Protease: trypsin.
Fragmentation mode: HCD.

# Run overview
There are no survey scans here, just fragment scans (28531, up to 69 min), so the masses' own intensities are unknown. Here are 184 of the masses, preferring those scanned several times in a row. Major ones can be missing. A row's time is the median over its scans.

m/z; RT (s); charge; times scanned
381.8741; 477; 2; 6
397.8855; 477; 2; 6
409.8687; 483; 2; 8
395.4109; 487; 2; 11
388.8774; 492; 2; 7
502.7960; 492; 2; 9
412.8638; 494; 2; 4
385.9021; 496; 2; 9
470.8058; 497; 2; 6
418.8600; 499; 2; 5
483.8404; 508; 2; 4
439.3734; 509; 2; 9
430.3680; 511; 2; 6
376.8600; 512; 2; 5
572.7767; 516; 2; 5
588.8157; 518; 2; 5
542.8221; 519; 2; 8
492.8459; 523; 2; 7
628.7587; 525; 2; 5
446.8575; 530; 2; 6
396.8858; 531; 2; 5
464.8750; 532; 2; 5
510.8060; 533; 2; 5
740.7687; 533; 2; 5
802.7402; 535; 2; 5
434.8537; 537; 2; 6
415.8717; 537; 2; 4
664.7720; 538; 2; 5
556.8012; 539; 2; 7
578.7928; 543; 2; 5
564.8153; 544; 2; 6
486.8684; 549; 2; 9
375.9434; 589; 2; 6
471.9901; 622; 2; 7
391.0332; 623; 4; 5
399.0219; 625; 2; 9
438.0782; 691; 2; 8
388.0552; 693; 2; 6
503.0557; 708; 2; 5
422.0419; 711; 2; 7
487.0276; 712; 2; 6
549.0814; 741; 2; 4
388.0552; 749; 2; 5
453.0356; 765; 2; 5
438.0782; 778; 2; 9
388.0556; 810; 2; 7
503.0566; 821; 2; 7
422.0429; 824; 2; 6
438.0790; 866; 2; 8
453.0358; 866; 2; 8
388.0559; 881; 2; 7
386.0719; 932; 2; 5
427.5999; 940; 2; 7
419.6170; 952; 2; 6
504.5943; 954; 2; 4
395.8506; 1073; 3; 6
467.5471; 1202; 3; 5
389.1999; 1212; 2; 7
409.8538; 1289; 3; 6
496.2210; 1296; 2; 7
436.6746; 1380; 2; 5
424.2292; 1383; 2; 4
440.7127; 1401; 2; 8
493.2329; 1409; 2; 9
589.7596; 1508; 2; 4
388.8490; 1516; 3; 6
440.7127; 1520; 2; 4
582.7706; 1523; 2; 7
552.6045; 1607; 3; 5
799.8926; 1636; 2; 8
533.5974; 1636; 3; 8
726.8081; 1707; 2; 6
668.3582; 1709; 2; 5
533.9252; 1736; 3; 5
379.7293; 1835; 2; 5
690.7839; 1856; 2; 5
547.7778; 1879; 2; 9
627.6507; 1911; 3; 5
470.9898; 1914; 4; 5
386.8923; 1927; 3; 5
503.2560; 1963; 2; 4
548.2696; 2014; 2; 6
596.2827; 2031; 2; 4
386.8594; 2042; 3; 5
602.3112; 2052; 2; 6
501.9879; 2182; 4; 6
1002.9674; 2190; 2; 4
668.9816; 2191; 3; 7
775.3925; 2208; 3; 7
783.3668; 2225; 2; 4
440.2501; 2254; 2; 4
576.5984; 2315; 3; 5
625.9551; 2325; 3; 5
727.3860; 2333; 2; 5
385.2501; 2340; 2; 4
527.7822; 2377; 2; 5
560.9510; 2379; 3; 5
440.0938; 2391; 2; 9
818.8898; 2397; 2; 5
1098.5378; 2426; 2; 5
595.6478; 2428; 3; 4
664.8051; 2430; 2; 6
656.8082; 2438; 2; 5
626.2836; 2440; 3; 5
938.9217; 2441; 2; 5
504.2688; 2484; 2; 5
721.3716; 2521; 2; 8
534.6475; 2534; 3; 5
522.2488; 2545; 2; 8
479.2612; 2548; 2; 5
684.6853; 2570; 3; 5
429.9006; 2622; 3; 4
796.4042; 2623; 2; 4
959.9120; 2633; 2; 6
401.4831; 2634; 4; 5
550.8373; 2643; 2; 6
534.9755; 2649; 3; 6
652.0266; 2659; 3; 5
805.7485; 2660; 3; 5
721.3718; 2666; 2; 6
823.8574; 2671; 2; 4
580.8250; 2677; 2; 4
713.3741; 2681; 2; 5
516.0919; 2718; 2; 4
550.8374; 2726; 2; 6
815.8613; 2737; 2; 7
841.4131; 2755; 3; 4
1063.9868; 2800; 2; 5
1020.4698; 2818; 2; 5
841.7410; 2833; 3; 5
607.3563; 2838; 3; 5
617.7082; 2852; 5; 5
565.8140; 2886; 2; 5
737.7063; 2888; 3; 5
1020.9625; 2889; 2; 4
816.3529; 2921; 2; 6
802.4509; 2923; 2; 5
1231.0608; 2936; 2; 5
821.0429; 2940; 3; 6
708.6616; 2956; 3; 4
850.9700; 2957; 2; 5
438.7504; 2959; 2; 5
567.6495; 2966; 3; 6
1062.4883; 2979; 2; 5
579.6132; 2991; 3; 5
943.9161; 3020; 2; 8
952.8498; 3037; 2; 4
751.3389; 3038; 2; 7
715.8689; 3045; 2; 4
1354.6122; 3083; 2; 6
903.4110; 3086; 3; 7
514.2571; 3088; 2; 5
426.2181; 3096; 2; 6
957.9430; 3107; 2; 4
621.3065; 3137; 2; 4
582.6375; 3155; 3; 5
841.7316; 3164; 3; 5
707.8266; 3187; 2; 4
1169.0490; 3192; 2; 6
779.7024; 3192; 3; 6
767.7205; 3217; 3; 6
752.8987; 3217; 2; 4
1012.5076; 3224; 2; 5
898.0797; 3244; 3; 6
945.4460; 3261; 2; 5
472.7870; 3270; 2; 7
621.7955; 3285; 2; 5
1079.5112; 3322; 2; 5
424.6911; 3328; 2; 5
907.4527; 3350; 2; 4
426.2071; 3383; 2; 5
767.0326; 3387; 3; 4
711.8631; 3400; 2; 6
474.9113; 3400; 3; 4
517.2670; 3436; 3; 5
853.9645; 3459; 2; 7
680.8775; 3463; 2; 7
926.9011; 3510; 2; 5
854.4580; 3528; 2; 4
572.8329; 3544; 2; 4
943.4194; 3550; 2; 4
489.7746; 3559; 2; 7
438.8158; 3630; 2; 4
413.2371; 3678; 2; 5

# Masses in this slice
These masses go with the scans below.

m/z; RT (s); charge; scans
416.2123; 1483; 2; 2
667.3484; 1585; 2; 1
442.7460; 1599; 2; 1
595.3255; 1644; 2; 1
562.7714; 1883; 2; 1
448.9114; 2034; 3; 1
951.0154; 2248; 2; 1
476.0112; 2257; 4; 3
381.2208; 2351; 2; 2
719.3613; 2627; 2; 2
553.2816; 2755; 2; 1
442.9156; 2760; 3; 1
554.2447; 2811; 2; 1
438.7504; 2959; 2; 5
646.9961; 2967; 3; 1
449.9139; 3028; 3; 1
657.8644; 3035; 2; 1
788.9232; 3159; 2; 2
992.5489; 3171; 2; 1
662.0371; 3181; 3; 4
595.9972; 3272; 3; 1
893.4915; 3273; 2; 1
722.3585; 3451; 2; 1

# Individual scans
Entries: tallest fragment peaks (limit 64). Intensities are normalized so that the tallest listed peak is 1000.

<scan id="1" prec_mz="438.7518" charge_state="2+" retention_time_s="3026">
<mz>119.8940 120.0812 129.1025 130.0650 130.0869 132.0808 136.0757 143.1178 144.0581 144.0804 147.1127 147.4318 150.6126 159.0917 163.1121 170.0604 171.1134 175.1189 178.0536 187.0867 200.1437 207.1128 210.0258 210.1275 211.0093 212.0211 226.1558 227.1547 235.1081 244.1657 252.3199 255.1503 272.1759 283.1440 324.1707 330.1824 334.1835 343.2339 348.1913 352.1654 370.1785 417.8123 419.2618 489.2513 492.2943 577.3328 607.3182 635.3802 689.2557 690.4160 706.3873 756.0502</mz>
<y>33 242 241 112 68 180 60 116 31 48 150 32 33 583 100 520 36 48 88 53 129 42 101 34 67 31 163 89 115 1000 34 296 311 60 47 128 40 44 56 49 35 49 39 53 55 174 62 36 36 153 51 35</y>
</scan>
Ion assignments:
* 244.1657 = y2
* 159.0917 = imm. W
* 272.1759 = a2
* 120.0812 = imm. F
* 129.1025 = y1-H2O
* 577.3328 = y5
* 226.1558 = y2-H2O
* 690.4160 = y6
* 147.1127 = y1
* 330.1824 = internal LSF-H2O
* 235.1081 = internal SF
* 130.0869 = y1-NH3
* 348.1913 = internal LSF
* 343.2339 = y3
* 207.1128 = internal SF-CO
ID: WLSFVPK 98%

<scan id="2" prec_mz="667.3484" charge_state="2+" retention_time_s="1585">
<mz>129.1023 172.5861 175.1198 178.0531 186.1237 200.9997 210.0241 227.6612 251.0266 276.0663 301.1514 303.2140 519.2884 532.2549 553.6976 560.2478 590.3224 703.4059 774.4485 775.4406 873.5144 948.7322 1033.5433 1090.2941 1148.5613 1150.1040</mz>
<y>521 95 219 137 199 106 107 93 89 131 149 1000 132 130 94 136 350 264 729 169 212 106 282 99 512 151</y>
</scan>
Ion assignments:
* 303.2140 = y2
* 774.4485 = y7
* 1148.5613 = y10
* 590.3224 = y5
* 1033.5433 = y9
* 703.4059 = y6
* 175.1198 = y1
* 873.5144 = y8
* 186.1237 = b2
* 301.1514 = b3
* 560.2478 = b5
* 519.2884 = y4
* 276.0663 = internal DC(cam)
* 532.2549 = a5
ID: GKDC(cam)VAIATDKR 99%

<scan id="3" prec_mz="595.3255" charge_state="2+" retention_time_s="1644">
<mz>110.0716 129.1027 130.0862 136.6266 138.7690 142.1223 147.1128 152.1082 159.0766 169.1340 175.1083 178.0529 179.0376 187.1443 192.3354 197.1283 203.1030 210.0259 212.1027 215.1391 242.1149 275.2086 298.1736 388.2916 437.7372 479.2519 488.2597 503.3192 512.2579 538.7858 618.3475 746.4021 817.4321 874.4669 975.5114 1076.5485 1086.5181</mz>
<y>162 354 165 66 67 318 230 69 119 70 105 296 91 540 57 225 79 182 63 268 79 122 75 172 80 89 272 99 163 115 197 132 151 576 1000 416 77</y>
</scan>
Ion assignments:
* 975.5114 = y9
* 874.4669 = y8
* 187.1443 = a2
* 1076.5485 = y10
* 129.1027 = y1-H2O
* 488.2597 = y9²⁺
* 215.1391 = b2
* 147.1128 = y1
* 197.1283 = b2-H2O
* 618.3475 = y5
* 388.2916 = y3
* 130.0862 = y1-NH3
* 817.4321 = y7
* 746.4021 = y6
* 275.2086 = y2
* 159.0766 = internal TG
* 538.7858 = y10²⁺
* 175.1083 = internal TT-CO
* 503.3192 = y4
* 479.2519 = y9-H2O²⁺
* 437.7372 = y8²⁺
* 203.1030 = internal TT
* 298.1736 = b3-H2O
ID: ITTGAQDDLKK 99%

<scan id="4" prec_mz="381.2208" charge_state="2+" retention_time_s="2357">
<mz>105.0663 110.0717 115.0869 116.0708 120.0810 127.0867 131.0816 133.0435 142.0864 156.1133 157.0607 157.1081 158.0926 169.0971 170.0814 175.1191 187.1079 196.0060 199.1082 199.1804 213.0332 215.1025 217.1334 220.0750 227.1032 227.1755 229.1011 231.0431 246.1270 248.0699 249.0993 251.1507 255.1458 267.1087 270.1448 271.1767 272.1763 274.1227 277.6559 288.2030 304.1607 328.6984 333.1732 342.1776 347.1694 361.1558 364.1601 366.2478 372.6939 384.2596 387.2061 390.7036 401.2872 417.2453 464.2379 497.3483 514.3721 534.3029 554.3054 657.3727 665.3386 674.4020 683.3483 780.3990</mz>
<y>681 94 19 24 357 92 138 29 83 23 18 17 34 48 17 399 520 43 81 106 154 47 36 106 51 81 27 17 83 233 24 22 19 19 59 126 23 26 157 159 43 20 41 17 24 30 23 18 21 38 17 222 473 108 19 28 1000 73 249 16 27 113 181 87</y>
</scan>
Ion assignments: no assignments
ID: no peptide assigned

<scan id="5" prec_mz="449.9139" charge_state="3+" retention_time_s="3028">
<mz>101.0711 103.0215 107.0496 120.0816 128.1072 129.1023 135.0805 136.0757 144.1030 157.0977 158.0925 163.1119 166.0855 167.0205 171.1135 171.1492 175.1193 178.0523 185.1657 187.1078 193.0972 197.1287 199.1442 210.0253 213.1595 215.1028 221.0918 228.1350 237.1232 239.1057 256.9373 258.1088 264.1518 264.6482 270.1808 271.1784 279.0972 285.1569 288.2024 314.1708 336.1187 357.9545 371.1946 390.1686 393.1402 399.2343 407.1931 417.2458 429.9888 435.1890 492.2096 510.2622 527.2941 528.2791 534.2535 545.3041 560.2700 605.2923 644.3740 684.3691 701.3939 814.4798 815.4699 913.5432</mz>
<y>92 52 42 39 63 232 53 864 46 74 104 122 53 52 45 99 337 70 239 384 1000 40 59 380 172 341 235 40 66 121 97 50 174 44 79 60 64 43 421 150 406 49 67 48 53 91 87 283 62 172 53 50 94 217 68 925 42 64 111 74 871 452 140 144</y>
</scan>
Ion assignments:
* 193.0972 = a2
* 545.3041 = y4
* 701.3939 = y6
* 136.0757 = imm. Y
* 814.4798 = y7
* 288.2024 = y2
* 336.1187 = b3
* 187.1078 = internal DV-CO
* 215.1028 = internal DV
* 175.1193 = y1
* 417.2458 = y3
* 185.1657 = internal VL-CO
* 221.0918 = b2
* 129.1023 = internal GV-CO
* 528.2791 = y4-NH3
* 264.1518 = y4-H2O²⁺
* 435.1890 = b4
* 213.1595 = internal VL
* 314.1708 = internal DVV
* 913.5432 = y8
* 644.3740 = y5
* 158.0925 = y1-NH3
* 171.1492 = internal VV-CO
* 527.2941 = y4-H2O
* 101.0711 = imm. Q
* 399.2343 = y3-H2O
* 407.1931 = a4
* 270.1808 = internal VLG
* 157.0977 = internal GV
* 684.3691 = y6-NH3
* 534.2535 = b5
* 371.1946 = internal QEI
* 279.0972 = internal YD
* 271.1784 = y2-NH3
* 199.1442 = internal VV
* 258.1088 = internal QE
* 171.1135 = internal LG
* 285.1569 = internal GVQ
* 228.1350 = internal VQ
ID: GYDVVLGVQEIR 99%

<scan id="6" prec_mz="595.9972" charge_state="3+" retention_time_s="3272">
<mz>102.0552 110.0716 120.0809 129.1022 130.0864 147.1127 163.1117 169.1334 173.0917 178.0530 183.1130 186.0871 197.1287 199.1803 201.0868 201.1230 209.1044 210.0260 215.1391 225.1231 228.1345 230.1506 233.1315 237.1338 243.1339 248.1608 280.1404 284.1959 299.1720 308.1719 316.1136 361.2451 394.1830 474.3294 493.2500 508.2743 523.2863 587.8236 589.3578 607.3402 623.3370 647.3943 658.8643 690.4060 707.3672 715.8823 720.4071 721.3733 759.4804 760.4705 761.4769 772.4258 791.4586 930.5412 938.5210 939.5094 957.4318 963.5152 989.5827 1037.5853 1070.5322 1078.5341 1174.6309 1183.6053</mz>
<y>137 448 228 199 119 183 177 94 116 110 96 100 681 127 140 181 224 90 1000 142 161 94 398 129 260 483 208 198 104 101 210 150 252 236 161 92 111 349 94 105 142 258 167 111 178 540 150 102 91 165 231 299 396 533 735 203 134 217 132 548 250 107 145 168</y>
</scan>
Ion assignments:
* 215.1391 = a2
* 938.5210 = y8
* 1037.5853 = y9
* 715.8823 = y13²⁺
* 248.1608 = y2
* 110.0716 = imm. H
* 791.4586 = y7
* 587.8236 = y10²⁺
* 772.4258 = y14²⁺
* 243.1339 = b2
* 394.1830 = internal NAAH
* 474.3294 = y4
* 120.0809 = imm. F
* 209.1044 = internal AH
* 280.1404 = internal AAH
* 129.1022 = y1-H2O
* 147.1127 = y1
* 707.3672 = y13-NH3²⁺
* 658.8643 = y12²⁺
* 228.1345 = internal IN
* 361.2451 = y3
* 1174.6309 = y10
* 623.3370 = y11²⁺
* 225.1231 = b2-H2O
* 102.0552 = a1
* 237.1338 = internal HV
* 130.0864 = y1-NH3
* 523.2863 = b5-H2O
* 690.4060 = y6
* 299.1720 = internal INA
* 308.1719 = internal AHV
* 186.0871 = internal NA
* 589.3578 = y5
* 230.1506 = y2-H2O
ID: ELINAAHVFTTDLLTK 99%

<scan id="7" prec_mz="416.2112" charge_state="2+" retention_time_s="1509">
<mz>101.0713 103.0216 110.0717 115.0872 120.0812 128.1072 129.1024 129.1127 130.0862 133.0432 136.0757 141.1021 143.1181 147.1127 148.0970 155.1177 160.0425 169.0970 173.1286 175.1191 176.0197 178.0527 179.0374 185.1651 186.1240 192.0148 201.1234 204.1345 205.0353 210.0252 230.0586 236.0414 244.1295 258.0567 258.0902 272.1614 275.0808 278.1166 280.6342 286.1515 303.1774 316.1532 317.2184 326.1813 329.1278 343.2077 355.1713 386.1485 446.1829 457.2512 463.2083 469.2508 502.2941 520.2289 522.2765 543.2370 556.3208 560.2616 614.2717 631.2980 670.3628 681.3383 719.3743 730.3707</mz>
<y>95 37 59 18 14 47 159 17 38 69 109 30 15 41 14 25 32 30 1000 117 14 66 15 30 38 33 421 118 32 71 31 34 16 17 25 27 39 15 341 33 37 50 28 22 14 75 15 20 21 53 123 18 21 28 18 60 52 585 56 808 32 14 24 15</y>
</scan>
Ion assignments:
* 173.1286 = a2
* 631.2980 = y5
* 560.2616 = y4
* 201.1234 = b2
* 280.6342 = y4²⁺
* 463.2083 = y3
* 175.1191 = y1
* 101.0713 = imm. Q
* 133.0432 = imm. C(cam)
* 543.2370 = y4-NH3
* 614.2717 = y5-NH3
* 316.1532 = y5²⁺
* 303.1774 = y2
* 286.1515 = y2-NH3
* 141.1021 = internal AP-CO
* 169.0970 = internal AP
* 272.1614 = b3
* 258.0902 = internal PC(cam)
* 446.1829 = y3-NH3
* 386.1485 = internal PC(cam)Q
* 129.1127 = imm. R
* 730.3707 = y6
* 329.1278 = internal APC(cam)
ID: TVAPC(cam)QR 99%

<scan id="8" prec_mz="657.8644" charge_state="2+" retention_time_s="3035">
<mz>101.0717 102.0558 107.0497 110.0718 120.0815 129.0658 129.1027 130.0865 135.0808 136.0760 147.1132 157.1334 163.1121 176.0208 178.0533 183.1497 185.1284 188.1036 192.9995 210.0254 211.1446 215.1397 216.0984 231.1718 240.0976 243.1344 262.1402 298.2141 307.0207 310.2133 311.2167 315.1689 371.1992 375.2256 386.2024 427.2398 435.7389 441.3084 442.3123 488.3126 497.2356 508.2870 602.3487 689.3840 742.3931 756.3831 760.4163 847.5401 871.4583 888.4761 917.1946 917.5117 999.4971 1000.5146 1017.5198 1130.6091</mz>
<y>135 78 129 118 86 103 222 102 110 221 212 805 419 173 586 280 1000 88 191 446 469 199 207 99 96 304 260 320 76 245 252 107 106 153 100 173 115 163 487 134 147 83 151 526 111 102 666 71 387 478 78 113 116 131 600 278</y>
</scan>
Ion assignments:
* 185.1284 = b2
* 157.1334 = a2
* 760.4163 = y7
* 1017.5198 = y9
* 689.3840 = y6
* 888.4761 = y8
* 871.4583 = y8-NH3
* 298.2141 = b3
* 243.1344 = internal LE
* 1130.6091 = y10
* 262.1402 = y2
* 129.1027 = y1-H2O
* 147.1132 = y1
* 215.1397 = internal LE-CO
* 375.2256 = y3
* 602.3487 = y5
* 101.0717 = imm. Q
* 488.3126 = y4
* 999.4971 = y9-H2O
* 435.7389 = y8-H2O²⁺
* 315.1689 = internal SNL
* 130.0865 = y1-NH3
* 386.2024 = internal ASNL
* 102.0558 = imm. E
ID: ALLEQASNLLDK 99%

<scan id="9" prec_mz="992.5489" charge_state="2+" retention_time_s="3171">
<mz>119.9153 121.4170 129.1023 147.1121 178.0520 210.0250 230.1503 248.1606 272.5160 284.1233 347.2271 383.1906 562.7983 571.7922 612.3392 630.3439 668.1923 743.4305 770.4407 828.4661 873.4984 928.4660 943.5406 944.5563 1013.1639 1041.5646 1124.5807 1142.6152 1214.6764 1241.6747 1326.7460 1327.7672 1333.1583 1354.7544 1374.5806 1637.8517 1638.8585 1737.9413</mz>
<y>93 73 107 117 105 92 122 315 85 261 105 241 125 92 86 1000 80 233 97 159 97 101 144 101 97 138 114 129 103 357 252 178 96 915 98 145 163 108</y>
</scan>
Ion assignments:
* 630.3439 = y6
* 1354.7544 = b12
* 1241.6747 = b11
* 248.1606 = y2
* 284.1233 = internal PGE
* 383.1906 = internal PGEV
* 743.4305 = y7
* 1638.8585 = b15+i
* 1637.8517 = b15
* 943.5406 = y9
* 1041.5646 = b9
* 1142.6152 = b10
* 562.7983 = b10-H2O²⁺
* 230.1503 = y2-H2O
* 147.1121 = y1
* 1124.5807 = b10-H2O
* 129.1023 = y1-H2O
* 347.2271 = y3
* 928.4660 = b8
* 612.3392 = y6-H2O
ID: TLDDRDIVITVLPGEVTK 90%

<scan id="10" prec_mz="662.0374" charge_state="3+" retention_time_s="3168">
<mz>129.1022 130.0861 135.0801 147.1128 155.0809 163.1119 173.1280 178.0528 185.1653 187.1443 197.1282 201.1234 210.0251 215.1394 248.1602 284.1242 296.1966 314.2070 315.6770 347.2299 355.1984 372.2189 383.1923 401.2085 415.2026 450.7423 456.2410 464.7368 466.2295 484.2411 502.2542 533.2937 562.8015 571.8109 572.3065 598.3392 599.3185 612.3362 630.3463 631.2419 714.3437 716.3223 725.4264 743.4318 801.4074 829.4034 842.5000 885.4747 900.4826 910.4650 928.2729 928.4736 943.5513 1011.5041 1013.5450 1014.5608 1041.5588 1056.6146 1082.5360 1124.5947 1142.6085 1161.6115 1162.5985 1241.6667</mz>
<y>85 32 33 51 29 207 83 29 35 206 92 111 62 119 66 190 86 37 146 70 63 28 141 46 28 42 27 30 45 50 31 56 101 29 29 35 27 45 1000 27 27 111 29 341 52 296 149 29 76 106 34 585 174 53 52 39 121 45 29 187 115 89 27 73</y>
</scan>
Same neutral mass as scan 9, at another charge and at about the same time. Recurring here: that scan's b10, b11, y1, y2, y3, y6, y7 and y9.
Ion assignments:
* 630.3463 = y6
* 928.4736 = b8
* 743.4318 = y7
* 829.4034 = b7
* 187.1443 = a2
* 284.1242 = internal PGE
* 1124.5947 = b10-H2O
* 943.5513 = y9
* 842.5000 = y8
* 315.6770 = y6²⁺
* 383.1923 = internal PGEV
* 1041.5588 = b9
* 215.1394 = b2
* 1142.6085 = b10
* 716.3223 = b6
* 201.1234 = internal TV
* 910.4650 = b8-H2O
* 562.8015 = b10-H2O²⁺
* 197.1282 = b2-H2O
* 296.1966 = internal VIT-H2O
* 129.1022 = y1-H2O
* 173.1280 = internal TV-CO
* 900.4826 = a8
* 1241.6667 = b11
* 347.2299 = y3
* 248.1602 = y2
* 533.2937 = y5
* 801.4074 = a7
* 147.1128 = y1
* 484.2411 = internal PGEVT
* 612.3362 = y6-H2O
* 314.2070 = internal VIT
* 130.0861 = y1-NH3
* 464.7368 = b8²⁺
* 155.0809 = internal PG
* 725.4264 = y7-H2O
* 571.8109 = b10²⁺
* 415.2026 = b7²⁺
* 372.2189 = y7²⁺
ID: TLDDRDIVITVLPGEVTK 99%

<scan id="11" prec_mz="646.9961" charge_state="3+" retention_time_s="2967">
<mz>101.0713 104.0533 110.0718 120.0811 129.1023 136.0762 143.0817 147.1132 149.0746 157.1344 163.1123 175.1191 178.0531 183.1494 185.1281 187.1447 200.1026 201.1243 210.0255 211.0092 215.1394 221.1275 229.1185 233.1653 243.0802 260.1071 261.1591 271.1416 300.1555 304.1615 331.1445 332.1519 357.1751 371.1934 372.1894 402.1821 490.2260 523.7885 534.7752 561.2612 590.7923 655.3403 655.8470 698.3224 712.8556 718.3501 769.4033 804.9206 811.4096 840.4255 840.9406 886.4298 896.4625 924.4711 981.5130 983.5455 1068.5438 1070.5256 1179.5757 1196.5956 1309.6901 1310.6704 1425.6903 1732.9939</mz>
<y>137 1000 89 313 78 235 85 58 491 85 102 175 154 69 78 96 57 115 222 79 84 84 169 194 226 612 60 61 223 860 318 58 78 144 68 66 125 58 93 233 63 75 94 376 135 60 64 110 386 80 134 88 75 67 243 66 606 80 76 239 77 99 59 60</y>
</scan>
Ion assignments:
* 104.0533 = imm. M
* 304.1615 = y2
* 260.1071 = b2
* 1068.5438 = y10
* 811.4096 = y7
* 698.3224 = y6
* 331.1445 = b3
* 981.5130 = y9
* 1196.5956 = y11
* 561.2612 = y5
* 243.0802 = b2-NH3
* 300.1555 = internal ALD
* 175.1191 = y1
* 229.1185 = internal LD
* 371.1934 = internal AALD
* 101.0713 = imm. Q
* 712.8556 = y13²⁺
* 490.2260 = y4
* 201.1243 = internal LD-CO
* 804.9206 = y15²⁺
* 655.8470 = y12²⁺+i
* 534.7752 = y10²⁺
* 110.0718 = imm. H
* 157.1344 = internal AL-CO
* 143.0817 = internal AA
* 357.1751 = internal DLQ
* 185.1281 = internal AL
* 1309.6901 = y12
* 1179.5757 = y11-NH3
* 655.3403 = y12²⁺
* 402.1821 = b4
* 769.4033 = y14²⁺
* 271.1416 = internal QAA
* 200.1026 = internal QA
ID: MQAALDLQSGILHAADER 99%

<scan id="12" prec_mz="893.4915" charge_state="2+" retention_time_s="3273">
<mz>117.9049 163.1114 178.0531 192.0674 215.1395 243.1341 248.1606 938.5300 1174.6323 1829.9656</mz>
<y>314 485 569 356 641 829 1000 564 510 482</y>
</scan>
The same neutral mass as scan 6, at another charge and at about the same time. Recurring here: that scan's b2, y2, y8 and y10.
Ion assignments:
* 248.1606 = y2
* 243.1341 = b2
* 215.1395 = a2
* 938.5300 = y8
* 1174.6323 = y10
ID: ELINAAHVFTTDLLTK 90%

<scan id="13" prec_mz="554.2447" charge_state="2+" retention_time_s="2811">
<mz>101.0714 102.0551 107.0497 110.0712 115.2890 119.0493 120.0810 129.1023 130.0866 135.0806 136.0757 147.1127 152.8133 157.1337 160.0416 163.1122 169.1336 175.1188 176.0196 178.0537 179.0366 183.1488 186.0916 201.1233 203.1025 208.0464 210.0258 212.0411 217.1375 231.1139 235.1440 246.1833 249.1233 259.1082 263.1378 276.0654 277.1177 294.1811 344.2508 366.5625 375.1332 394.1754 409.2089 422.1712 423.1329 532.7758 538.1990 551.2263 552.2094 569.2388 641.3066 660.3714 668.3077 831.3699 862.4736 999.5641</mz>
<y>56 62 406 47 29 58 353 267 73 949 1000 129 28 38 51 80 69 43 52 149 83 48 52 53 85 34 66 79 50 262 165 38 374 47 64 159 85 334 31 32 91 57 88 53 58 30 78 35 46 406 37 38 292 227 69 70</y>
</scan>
Ion assignments:
* 136.0757 = imm. Y
* 569.2388 = y4
* 249.1233 = a2
* 120.0810 = imm. F
* 294.1811 = y2
* 668.3077 = y5
* 129.1023 = y1-H2O
* 831.3699 = y6
* 235.1440 = internal YV-CO
* 276.0654 = internal C(cam)D
* 147.1127 = y1
* 375.1332 = internal VC(cam)D
* 409.2089 = y3
* 277.1177 = b2
* 538.1990 = internal YVC(cam)D
* 130.0866 = y1-NH3
* 263.1378 = internal YV
* 102.0551 = a1
* 423.1329 = internal C(cam)DF
* 422.1712 = b3-H2O
* 259.1082 = b2-H2O
* 552.2094 = y4-NH3
* 551.2263 = y4-H2O
ID: EFYVC(cam)DFK 99%

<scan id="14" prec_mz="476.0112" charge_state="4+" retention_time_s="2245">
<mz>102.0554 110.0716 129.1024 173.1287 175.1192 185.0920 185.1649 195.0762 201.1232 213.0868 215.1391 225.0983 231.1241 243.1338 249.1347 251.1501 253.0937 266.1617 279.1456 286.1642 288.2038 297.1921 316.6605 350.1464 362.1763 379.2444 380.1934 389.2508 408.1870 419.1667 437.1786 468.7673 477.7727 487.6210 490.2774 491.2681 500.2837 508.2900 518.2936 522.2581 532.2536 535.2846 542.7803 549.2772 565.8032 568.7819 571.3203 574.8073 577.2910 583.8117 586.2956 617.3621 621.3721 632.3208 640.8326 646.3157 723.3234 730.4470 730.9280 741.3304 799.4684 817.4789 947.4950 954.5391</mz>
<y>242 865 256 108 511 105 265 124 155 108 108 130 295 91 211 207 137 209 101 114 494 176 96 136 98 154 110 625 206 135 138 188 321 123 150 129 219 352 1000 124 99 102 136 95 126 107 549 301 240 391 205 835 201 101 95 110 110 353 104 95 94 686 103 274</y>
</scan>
Ion assignments:
* 518.2936 = y4
* 110.0716 = imm. H
* 617.3621 = y5
* 817.4789 = y7
* 389.2508 = y3
* 175.1192 = y1
* 288.2038 = y2
* 583.8117 = y10²⁺
* 730.4470 = y6
* 508.2900 = b4
* 477.7727 = y8²⁺
* 574.8073 = y10-H2O²⁺
* 954.5391 = y8
* 102.0554 = imm. E
* 577.2910 = b10-H2O²⁺
* 500.2837 = y4-H2O
* 249.1347 = b2-NH3
* 266.1617 = b2
* 251.1501 = internal HL
* 586.2956 = b10²⁺
* 621.3721 = b5
* 468.7673 = y8-H2O²⁺
* 201.1232 = internal SI
* 379.2444 = b3
* 490.2774 = b4-H2O
* 437.1786 = internal PDHS
* 253.0937 = internal DH
* 542.7803 = b9²⁺
* 350.1464 = internal PDH
* 225.0983 = internal HS
* 380.1934 = internal HLE
* 213.0868 = internal PD
* 173.1287 = internal SI-CO
* 215.1391 = internal TL
* 185.0920 = internal PD-CO
* 947.4950 = b8
* 535.2846 = y9²⁺
* 632.3208 = y11-NH3²⁺
* 640.8326 = y11²⁺
* 799.4684 = y7-H2O
* 243.1338 = internal LE
ID: KHLEINPDHSIVETLR 99%

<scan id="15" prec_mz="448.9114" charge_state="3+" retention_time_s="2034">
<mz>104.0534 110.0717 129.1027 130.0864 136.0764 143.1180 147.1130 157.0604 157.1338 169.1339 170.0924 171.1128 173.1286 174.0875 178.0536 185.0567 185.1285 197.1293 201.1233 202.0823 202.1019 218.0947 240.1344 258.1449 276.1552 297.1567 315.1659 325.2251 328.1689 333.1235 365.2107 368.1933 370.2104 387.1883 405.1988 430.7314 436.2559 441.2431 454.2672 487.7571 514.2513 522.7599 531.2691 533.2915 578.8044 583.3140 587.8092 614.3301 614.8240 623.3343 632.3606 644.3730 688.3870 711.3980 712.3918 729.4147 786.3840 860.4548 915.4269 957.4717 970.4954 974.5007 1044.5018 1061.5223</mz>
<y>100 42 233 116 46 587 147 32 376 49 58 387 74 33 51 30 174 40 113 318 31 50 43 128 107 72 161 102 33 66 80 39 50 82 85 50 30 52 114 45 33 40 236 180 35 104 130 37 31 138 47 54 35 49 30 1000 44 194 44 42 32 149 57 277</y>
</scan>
Ion assignments:
* 729.4147 = y6
* 143.1180 = a2
* 171.1128 = b2
* 157.1338 = internal AL-CO
* 202.0823 = internal SN
* 1061.5223 = y9
* 531.2691 = y9²⁺
* 129.1027 = y1-H2O
* 860.4548 = y7
* 533.2915 = y4
* 185.1285 = internal AL
* 315.1659 = internal LSN
* 974.5007 = y8
* 147.1130 = y1
* 623.3343 = y11²⁺
* 587.8092 = y10²⁺
* 258.1449 = y2-H2O
* 130.0864 = y1-NH3
* 454.2672 = internal PVKE
* 201.1233 = internal LS
* 276.1552 = y2
* 325.2251 = internal PVK
* 104.0534 = imm. M
* 405.1988 = y3
* 387.1883 = y3-H2O
* 365.2107 = y6²⁺
* 173.1286 = internal LS-CO
* 297.1567 = internal LSN-H2O
* 333.1235 = internal SNM
* 1044.5018 = y9-NH3
* 430.7314 = y7²⁺
* 711.3980 = y6-H2O
* 169.1339 = internal PV-CO
* 632.3606 = y5
* 487.7571 = y8²⁺
* 957.4717 = y8-NH3
* 522.7599 = y9-NH3²⁺
* 197.1293 = internal PV
* 614.3301 = y11-H2O²⁺
* 578.8044 = y10-H2O²⁺
* 174.0875 = internal SN-CO
* 328.1689 = internal MPV
* 712.3918 = y6-NH3
ID: VALSNMPVKEEK 99%

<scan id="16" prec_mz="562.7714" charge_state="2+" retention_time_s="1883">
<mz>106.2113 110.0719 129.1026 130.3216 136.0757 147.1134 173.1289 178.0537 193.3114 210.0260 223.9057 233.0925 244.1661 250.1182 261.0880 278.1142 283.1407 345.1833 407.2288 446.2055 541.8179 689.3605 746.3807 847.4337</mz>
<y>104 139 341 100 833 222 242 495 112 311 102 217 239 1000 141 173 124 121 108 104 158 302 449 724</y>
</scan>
Ion assignments:
* 250.1182 = a2
* 136.0757 = imm. Y
* 847.4337 = y8
* 746.3807 = y7
* 129.1026 = y1-H2O
* 689.3605 = y6
* 244.1661 = y2
* 147.1134 = y1
* 278.1142 = b2
* 261.0880 = b2-NH3
* 283.1407 = internal PGQ
* 345.1833 = y6²⁺
* 407.2288 = y3
* 446.2055 = internal PGQY
ID: NYTGPGQYPK 99%

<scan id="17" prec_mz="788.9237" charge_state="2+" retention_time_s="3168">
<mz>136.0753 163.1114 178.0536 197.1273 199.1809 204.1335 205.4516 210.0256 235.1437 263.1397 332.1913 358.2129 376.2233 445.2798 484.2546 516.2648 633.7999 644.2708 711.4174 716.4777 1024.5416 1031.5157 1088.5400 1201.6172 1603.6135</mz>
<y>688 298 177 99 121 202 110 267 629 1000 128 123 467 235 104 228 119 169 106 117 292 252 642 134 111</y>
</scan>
Ion assignments:
* 263.1397 = b2
* 136.0753 = imm. Y
* 1088.5400 = y10
* 235.1437 = a2
* 376.2233 = b3
* 1024.5416 = y10-CH4SO
* 1031.5157 = y9
* 445.2798 = y4
* 516.2648 = y9²⁺
* 204.1335 = y2
* 1201.6172 = y11
* 332.1913 = y3
* 358.2129 = b3-H2O
ID: YVLLGPM(ox)DNILQGK 99%

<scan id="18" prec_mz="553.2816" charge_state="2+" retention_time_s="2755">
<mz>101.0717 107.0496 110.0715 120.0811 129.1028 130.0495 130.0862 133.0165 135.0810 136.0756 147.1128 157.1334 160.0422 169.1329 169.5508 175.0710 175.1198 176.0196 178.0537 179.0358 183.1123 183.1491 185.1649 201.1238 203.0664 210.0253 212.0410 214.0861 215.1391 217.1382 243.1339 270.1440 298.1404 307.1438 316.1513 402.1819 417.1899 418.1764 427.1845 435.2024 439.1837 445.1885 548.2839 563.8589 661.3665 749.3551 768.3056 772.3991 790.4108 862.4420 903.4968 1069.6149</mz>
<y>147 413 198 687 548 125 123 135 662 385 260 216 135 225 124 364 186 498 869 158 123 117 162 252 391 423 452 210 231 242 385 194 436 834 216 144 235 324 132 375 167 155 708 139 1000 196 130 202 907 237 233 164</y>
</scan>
Ion assignments:
* 661.3665 = y5
* 790.4108 = y6
* 307.1438 = y2
* 548.2839 = y4
* 129.1028 = y1-H2O
* 298.1404 = b3-H2O
* 203.0664 = b2
* 243.1339 = internal LE
* 435.2024 = y3
* 175.0710 = a2
* 418.1764 = y3-NH3
* 147.1128 = y1
* 201.1238 = internal SL
* 417.1899 = y3-H2O
* 903.4968 = y7
* 215.1391 = internal LE-CO
* 316.1513 = b3
* 772.3991 = y6-H2O
* 445.1885 = b4
* 101.0717 = imm. Q
* 402.1819 = internal LQC(cam)
* 427.1845 = b4-H2O
* 183.1123 = internal SL-H2O
* 130.0862 = y1-NH3
ID: DSLEILQC(cam)K 99%

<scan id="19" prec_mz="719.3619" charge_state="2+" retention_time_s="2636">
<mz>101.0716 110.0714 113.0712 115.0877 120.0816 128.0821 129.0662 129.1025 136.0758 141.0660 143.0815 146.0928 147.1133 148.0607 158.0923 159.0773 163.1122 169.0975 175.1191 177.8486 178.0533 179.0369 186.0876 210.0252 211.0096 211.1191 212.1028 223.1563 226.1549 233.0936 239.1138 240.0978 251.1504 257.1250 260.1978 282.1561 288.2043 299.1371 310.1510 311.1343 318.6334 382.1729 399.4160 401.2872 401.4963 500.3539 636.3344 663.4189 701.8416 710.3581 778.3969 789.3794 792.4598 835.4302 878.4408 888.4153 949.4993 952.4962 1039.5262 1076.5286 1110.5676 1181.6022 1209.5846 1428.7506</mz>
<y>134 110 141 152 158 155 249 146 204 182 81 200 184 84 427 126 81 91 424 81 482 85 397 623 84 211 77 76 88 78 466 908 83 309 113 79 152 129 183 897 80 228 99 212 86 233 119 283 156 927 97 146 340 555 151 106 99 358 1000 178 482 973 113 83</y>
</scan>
Ion assignments:
* 1039.5262 = y8
* 1181.6022 = y10
* 710.3581 = precursor-H2O²⁺
* 240.0978 = b2-NH3
* 311.1343 = b3-NH3
* 1110.5676 = y9
* 239.1138 = b2-H2O
* 158.0923 = y1-NH3
* 175.1191 = y1
* 952.4962 = y7
* 792.4598 = y6
* 257.1250 = b2
* 663.4189 = y5
* 500.3539 = y4
* 382.1729 = b4-NH3
* 401.2872 = y3
* 136.0758 = imm. Y
* 310.1510 = b3-H2O
* 141.0660 = internal AS-H2O
* 115.0877 = internal AA-CO
* 288.2043 = y2
* 101.0716 = a1
* 159.0773 = internal AS
* 143.0815 = internal AA
ID: QQAASC(cam)EYVLLR 99%

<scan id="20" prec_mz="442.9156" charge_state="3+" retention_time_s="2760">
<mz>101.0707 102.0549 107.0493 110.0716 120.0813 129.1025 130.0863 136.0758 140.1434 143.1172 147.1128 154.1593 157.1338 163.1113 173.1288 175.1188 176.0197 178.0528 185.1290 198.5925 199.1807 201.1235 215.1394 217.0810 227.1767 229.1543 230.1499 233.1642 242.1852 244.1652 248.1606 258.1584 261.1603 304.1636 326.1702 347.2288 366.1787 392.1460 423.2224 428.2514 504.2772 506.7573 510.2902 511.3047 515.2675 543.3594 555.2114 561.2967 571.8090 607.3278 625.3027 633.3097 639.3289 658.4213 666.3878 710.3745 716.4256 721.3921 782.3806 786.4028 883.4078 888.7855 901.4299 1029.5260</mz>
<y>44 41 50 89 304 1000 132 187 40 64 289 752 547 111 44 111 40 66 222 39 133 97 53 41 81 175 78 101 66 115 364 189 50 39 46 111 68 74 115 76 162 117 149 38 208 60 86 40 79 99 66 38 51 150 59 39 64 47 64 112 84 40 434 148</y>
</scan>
Ion assignments:
* 129.1025 = y1-H2O
* 157.1338 = a2
* 901.4299 = y7
* 248.1606 = y2
* 120.0813 = imm. F
* 147.1128 = y1
* 185.1290 = b2
* 515.2675 = y8²⁺
* 136.0758 = imm. Y
* 510.2902 = y4
* 1029.5260 = y8
* 130.0863 = y1-NH3
* 506.7573 = y8-NH3²⁺
* 786.4028 = y6
* 347.2288 = y3
* 607.3278 = y10²⁺
* 201.1235 = internal VT
* 555.2114 = internal DFEY
* 571.8090 = y9²⁺
* 230.1499 = y2-H2O
* 428.2514 = internal ALKD
* 392.1460 = internal DFE
* 242.1852 = internal LK
* 639.3289 = y5
* 173.1288 = internal VT-CO
* 102.0549 = imm. E
ID: LALKDFEYVTK 99%

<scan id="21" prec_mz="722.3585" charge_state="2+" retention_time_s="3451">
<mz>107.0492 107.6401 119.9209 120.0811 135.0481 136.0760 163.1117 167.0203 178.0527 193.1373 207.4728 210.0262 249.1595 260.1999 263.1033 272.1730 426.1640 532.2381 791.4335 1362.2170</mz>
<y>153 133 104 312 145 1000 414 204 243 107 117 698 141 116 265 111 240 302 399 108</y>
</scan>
Ion assignments:
* 136.0760 = imm. Y
* 791.4335 = y7
* 120.0811 = imm. F
* 532.2381 = internal PATFD
* 263.1033 = b2
* 426.1640 = b3
* 260.1999 = y2
ID: FDYLNPATFDIK 65%

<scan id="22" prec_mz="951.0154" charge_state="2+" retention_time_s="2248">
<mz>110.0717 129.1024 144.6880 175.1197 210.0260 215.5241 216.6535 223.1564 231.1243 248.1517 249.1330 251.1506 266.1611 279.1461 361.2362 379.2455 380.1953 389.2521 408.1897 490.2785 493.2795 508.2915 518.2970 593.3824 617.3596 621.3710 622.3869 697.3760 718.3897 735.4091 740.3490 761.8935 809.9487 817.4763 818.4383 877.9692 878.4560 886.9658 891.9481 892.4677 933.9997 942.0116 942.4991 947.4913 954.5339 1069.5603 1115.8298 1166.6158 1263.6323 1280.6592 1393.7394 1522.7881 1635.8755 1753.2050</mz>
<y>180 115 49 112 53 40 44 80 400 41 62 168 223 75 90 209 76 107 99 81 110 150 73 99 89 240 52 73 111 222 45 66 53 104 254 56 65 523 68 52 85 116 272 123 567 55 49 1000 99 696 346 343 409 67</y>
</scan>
Same neutral mass as scan 14, in a different charge state and at about the same time. Recurring here: that scan's b5, b8, y1, y3, y4, y5, y7 and y8.
Ion assignments:
* 1166.6158 = y10
* 1280.6592 = y11
* 954.5339 = y8
* 886.9658 = y15²⁺
* 1635.8755 = y14
* 1393.7394 = y12
* 1522.7881 = y13
* 942.4991 = precursor-NH3²⁺
* 818.4383 = y14²⁺
* 621.3710 = b5
* 266.1611 = b2
* 735.4091 = b6
* 379.2455 = b3
* 110.0717 = imm. H
* 251.1506 = internal HL
* 508.2915 = b4
* 947.4913 = b8
* 942.0116 = precursor-H2O²⁺
* 175.1197 = y1
* 718.3897 = b6-NH3
* 493.2795 = internal HLEI
* 389.2521 = y3
* 817.4763 = y7
* 1263.6323 = y11-NH3
* 361.2362 = b3-H2O
* 617.3596 = y5
* 490.2785 = b4-H2O
* 223.1564 = internal HL-CO
* 380.1953 = internal HLE
* 518.2970 = y4
* 697.3760 = y12²⁺
* 761.8935 = y13²⁺
* 878.4560 = y15-NH3²⁺
* 249.1330 = b2-NH3
* 877.9692 = y15-H2O²⁺
* 1069.5603 = y9
* 248.1517 = b2-H2O
ID: KHLEINPDHSIVETLR 99%

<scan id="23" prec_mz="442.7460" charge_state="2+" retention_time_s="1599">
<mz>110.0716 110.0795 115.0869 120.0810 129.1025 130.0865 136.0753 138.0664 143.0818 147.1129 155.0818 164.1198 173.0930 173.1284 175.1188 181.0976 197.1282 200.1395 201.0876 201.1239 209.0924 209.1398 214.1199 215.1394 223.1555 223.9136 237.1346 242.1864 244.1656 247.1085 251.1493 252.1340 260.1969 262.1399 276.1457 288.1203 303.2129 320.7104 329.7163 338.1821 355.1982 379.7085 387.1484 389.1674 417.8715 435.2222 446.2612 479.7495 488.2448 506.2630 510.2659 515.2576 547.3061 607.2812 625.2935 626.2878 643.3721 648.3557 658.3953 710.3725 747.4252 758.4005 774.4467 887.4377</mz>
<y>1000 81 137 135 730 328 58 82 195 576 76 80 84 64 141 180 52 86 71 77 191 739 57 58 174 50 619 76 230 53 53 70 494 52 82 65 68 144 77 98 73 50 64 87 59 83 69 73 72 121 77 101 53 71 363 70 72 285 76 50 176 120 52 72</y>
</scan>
Ion assignments:
* 110.0716 = imm. H
* 209.1398 = a2
* 129.1025 = y1-H2O
* 237.1346 = b2
* 147.1129 = y1
* 260.1969 = y2
* 625.2935 = b6
* 130.0865 = y1-NH3
* 648.3557 = y6
* 747.4252 = y7
* 338.1821 = b3
* 389.1674 = internal TTAD
* 173.0930 = internal TA
* 510.2659 = b5
* 201.1239 = internal VT
* 155.0818 = internal TA-H2O
* 242.1864 = y2-H2O
* 607.2812 = b6-H2O
* 446.2612 = y4
* 288.1203 = internal TAD
* 173.1284 = internal VT-CO
* 547.3061 = y5
ID: HVTTADLK 99%

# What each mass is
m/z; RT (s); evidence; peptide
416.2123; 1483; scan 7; TVAPC(cam)QR
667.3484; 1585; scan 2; GKDC(cam)VAIATDKR
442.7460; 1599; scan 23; HVTTADLK
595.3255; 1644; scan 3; ITTGAQDDLKK
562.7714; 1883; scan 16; NYTGPGQYPK
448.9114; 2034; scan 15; VALSNMPVKEEK
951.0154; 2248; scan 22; KHLEINPDHSIVETLR
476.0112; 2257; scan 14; KHLEINPDHSIVETLR
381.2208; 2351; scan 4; not assigned
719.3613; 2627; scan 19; QQAASC(cam)EYVLLR
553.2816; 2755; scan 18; DSLEILQC(cam)K
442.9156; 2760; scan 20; LALKDFEYVTK
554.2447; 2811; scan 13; EFYVC(cam)DFK
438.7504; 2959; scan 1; WLSFVPK
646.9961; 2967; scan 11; MQAALDLQSGILHAADER
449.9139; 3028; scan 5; GYDVVLGVQEIR
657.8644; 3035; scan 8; ALLEQASNLLDK
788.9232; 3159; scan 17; YVLLGPM(ox)DNILQGK
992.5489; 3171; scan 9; TLDDRDIVITVLPGEVTK
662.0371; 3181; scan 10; TLDDRDIVITVLPGEVTK
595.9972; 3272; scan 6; ELINAAHVFTTDLLTK
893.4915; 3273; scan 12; ELINAAHVFTTDLLTK
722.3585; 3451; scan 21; FDYLNPATFDIK (uncertain)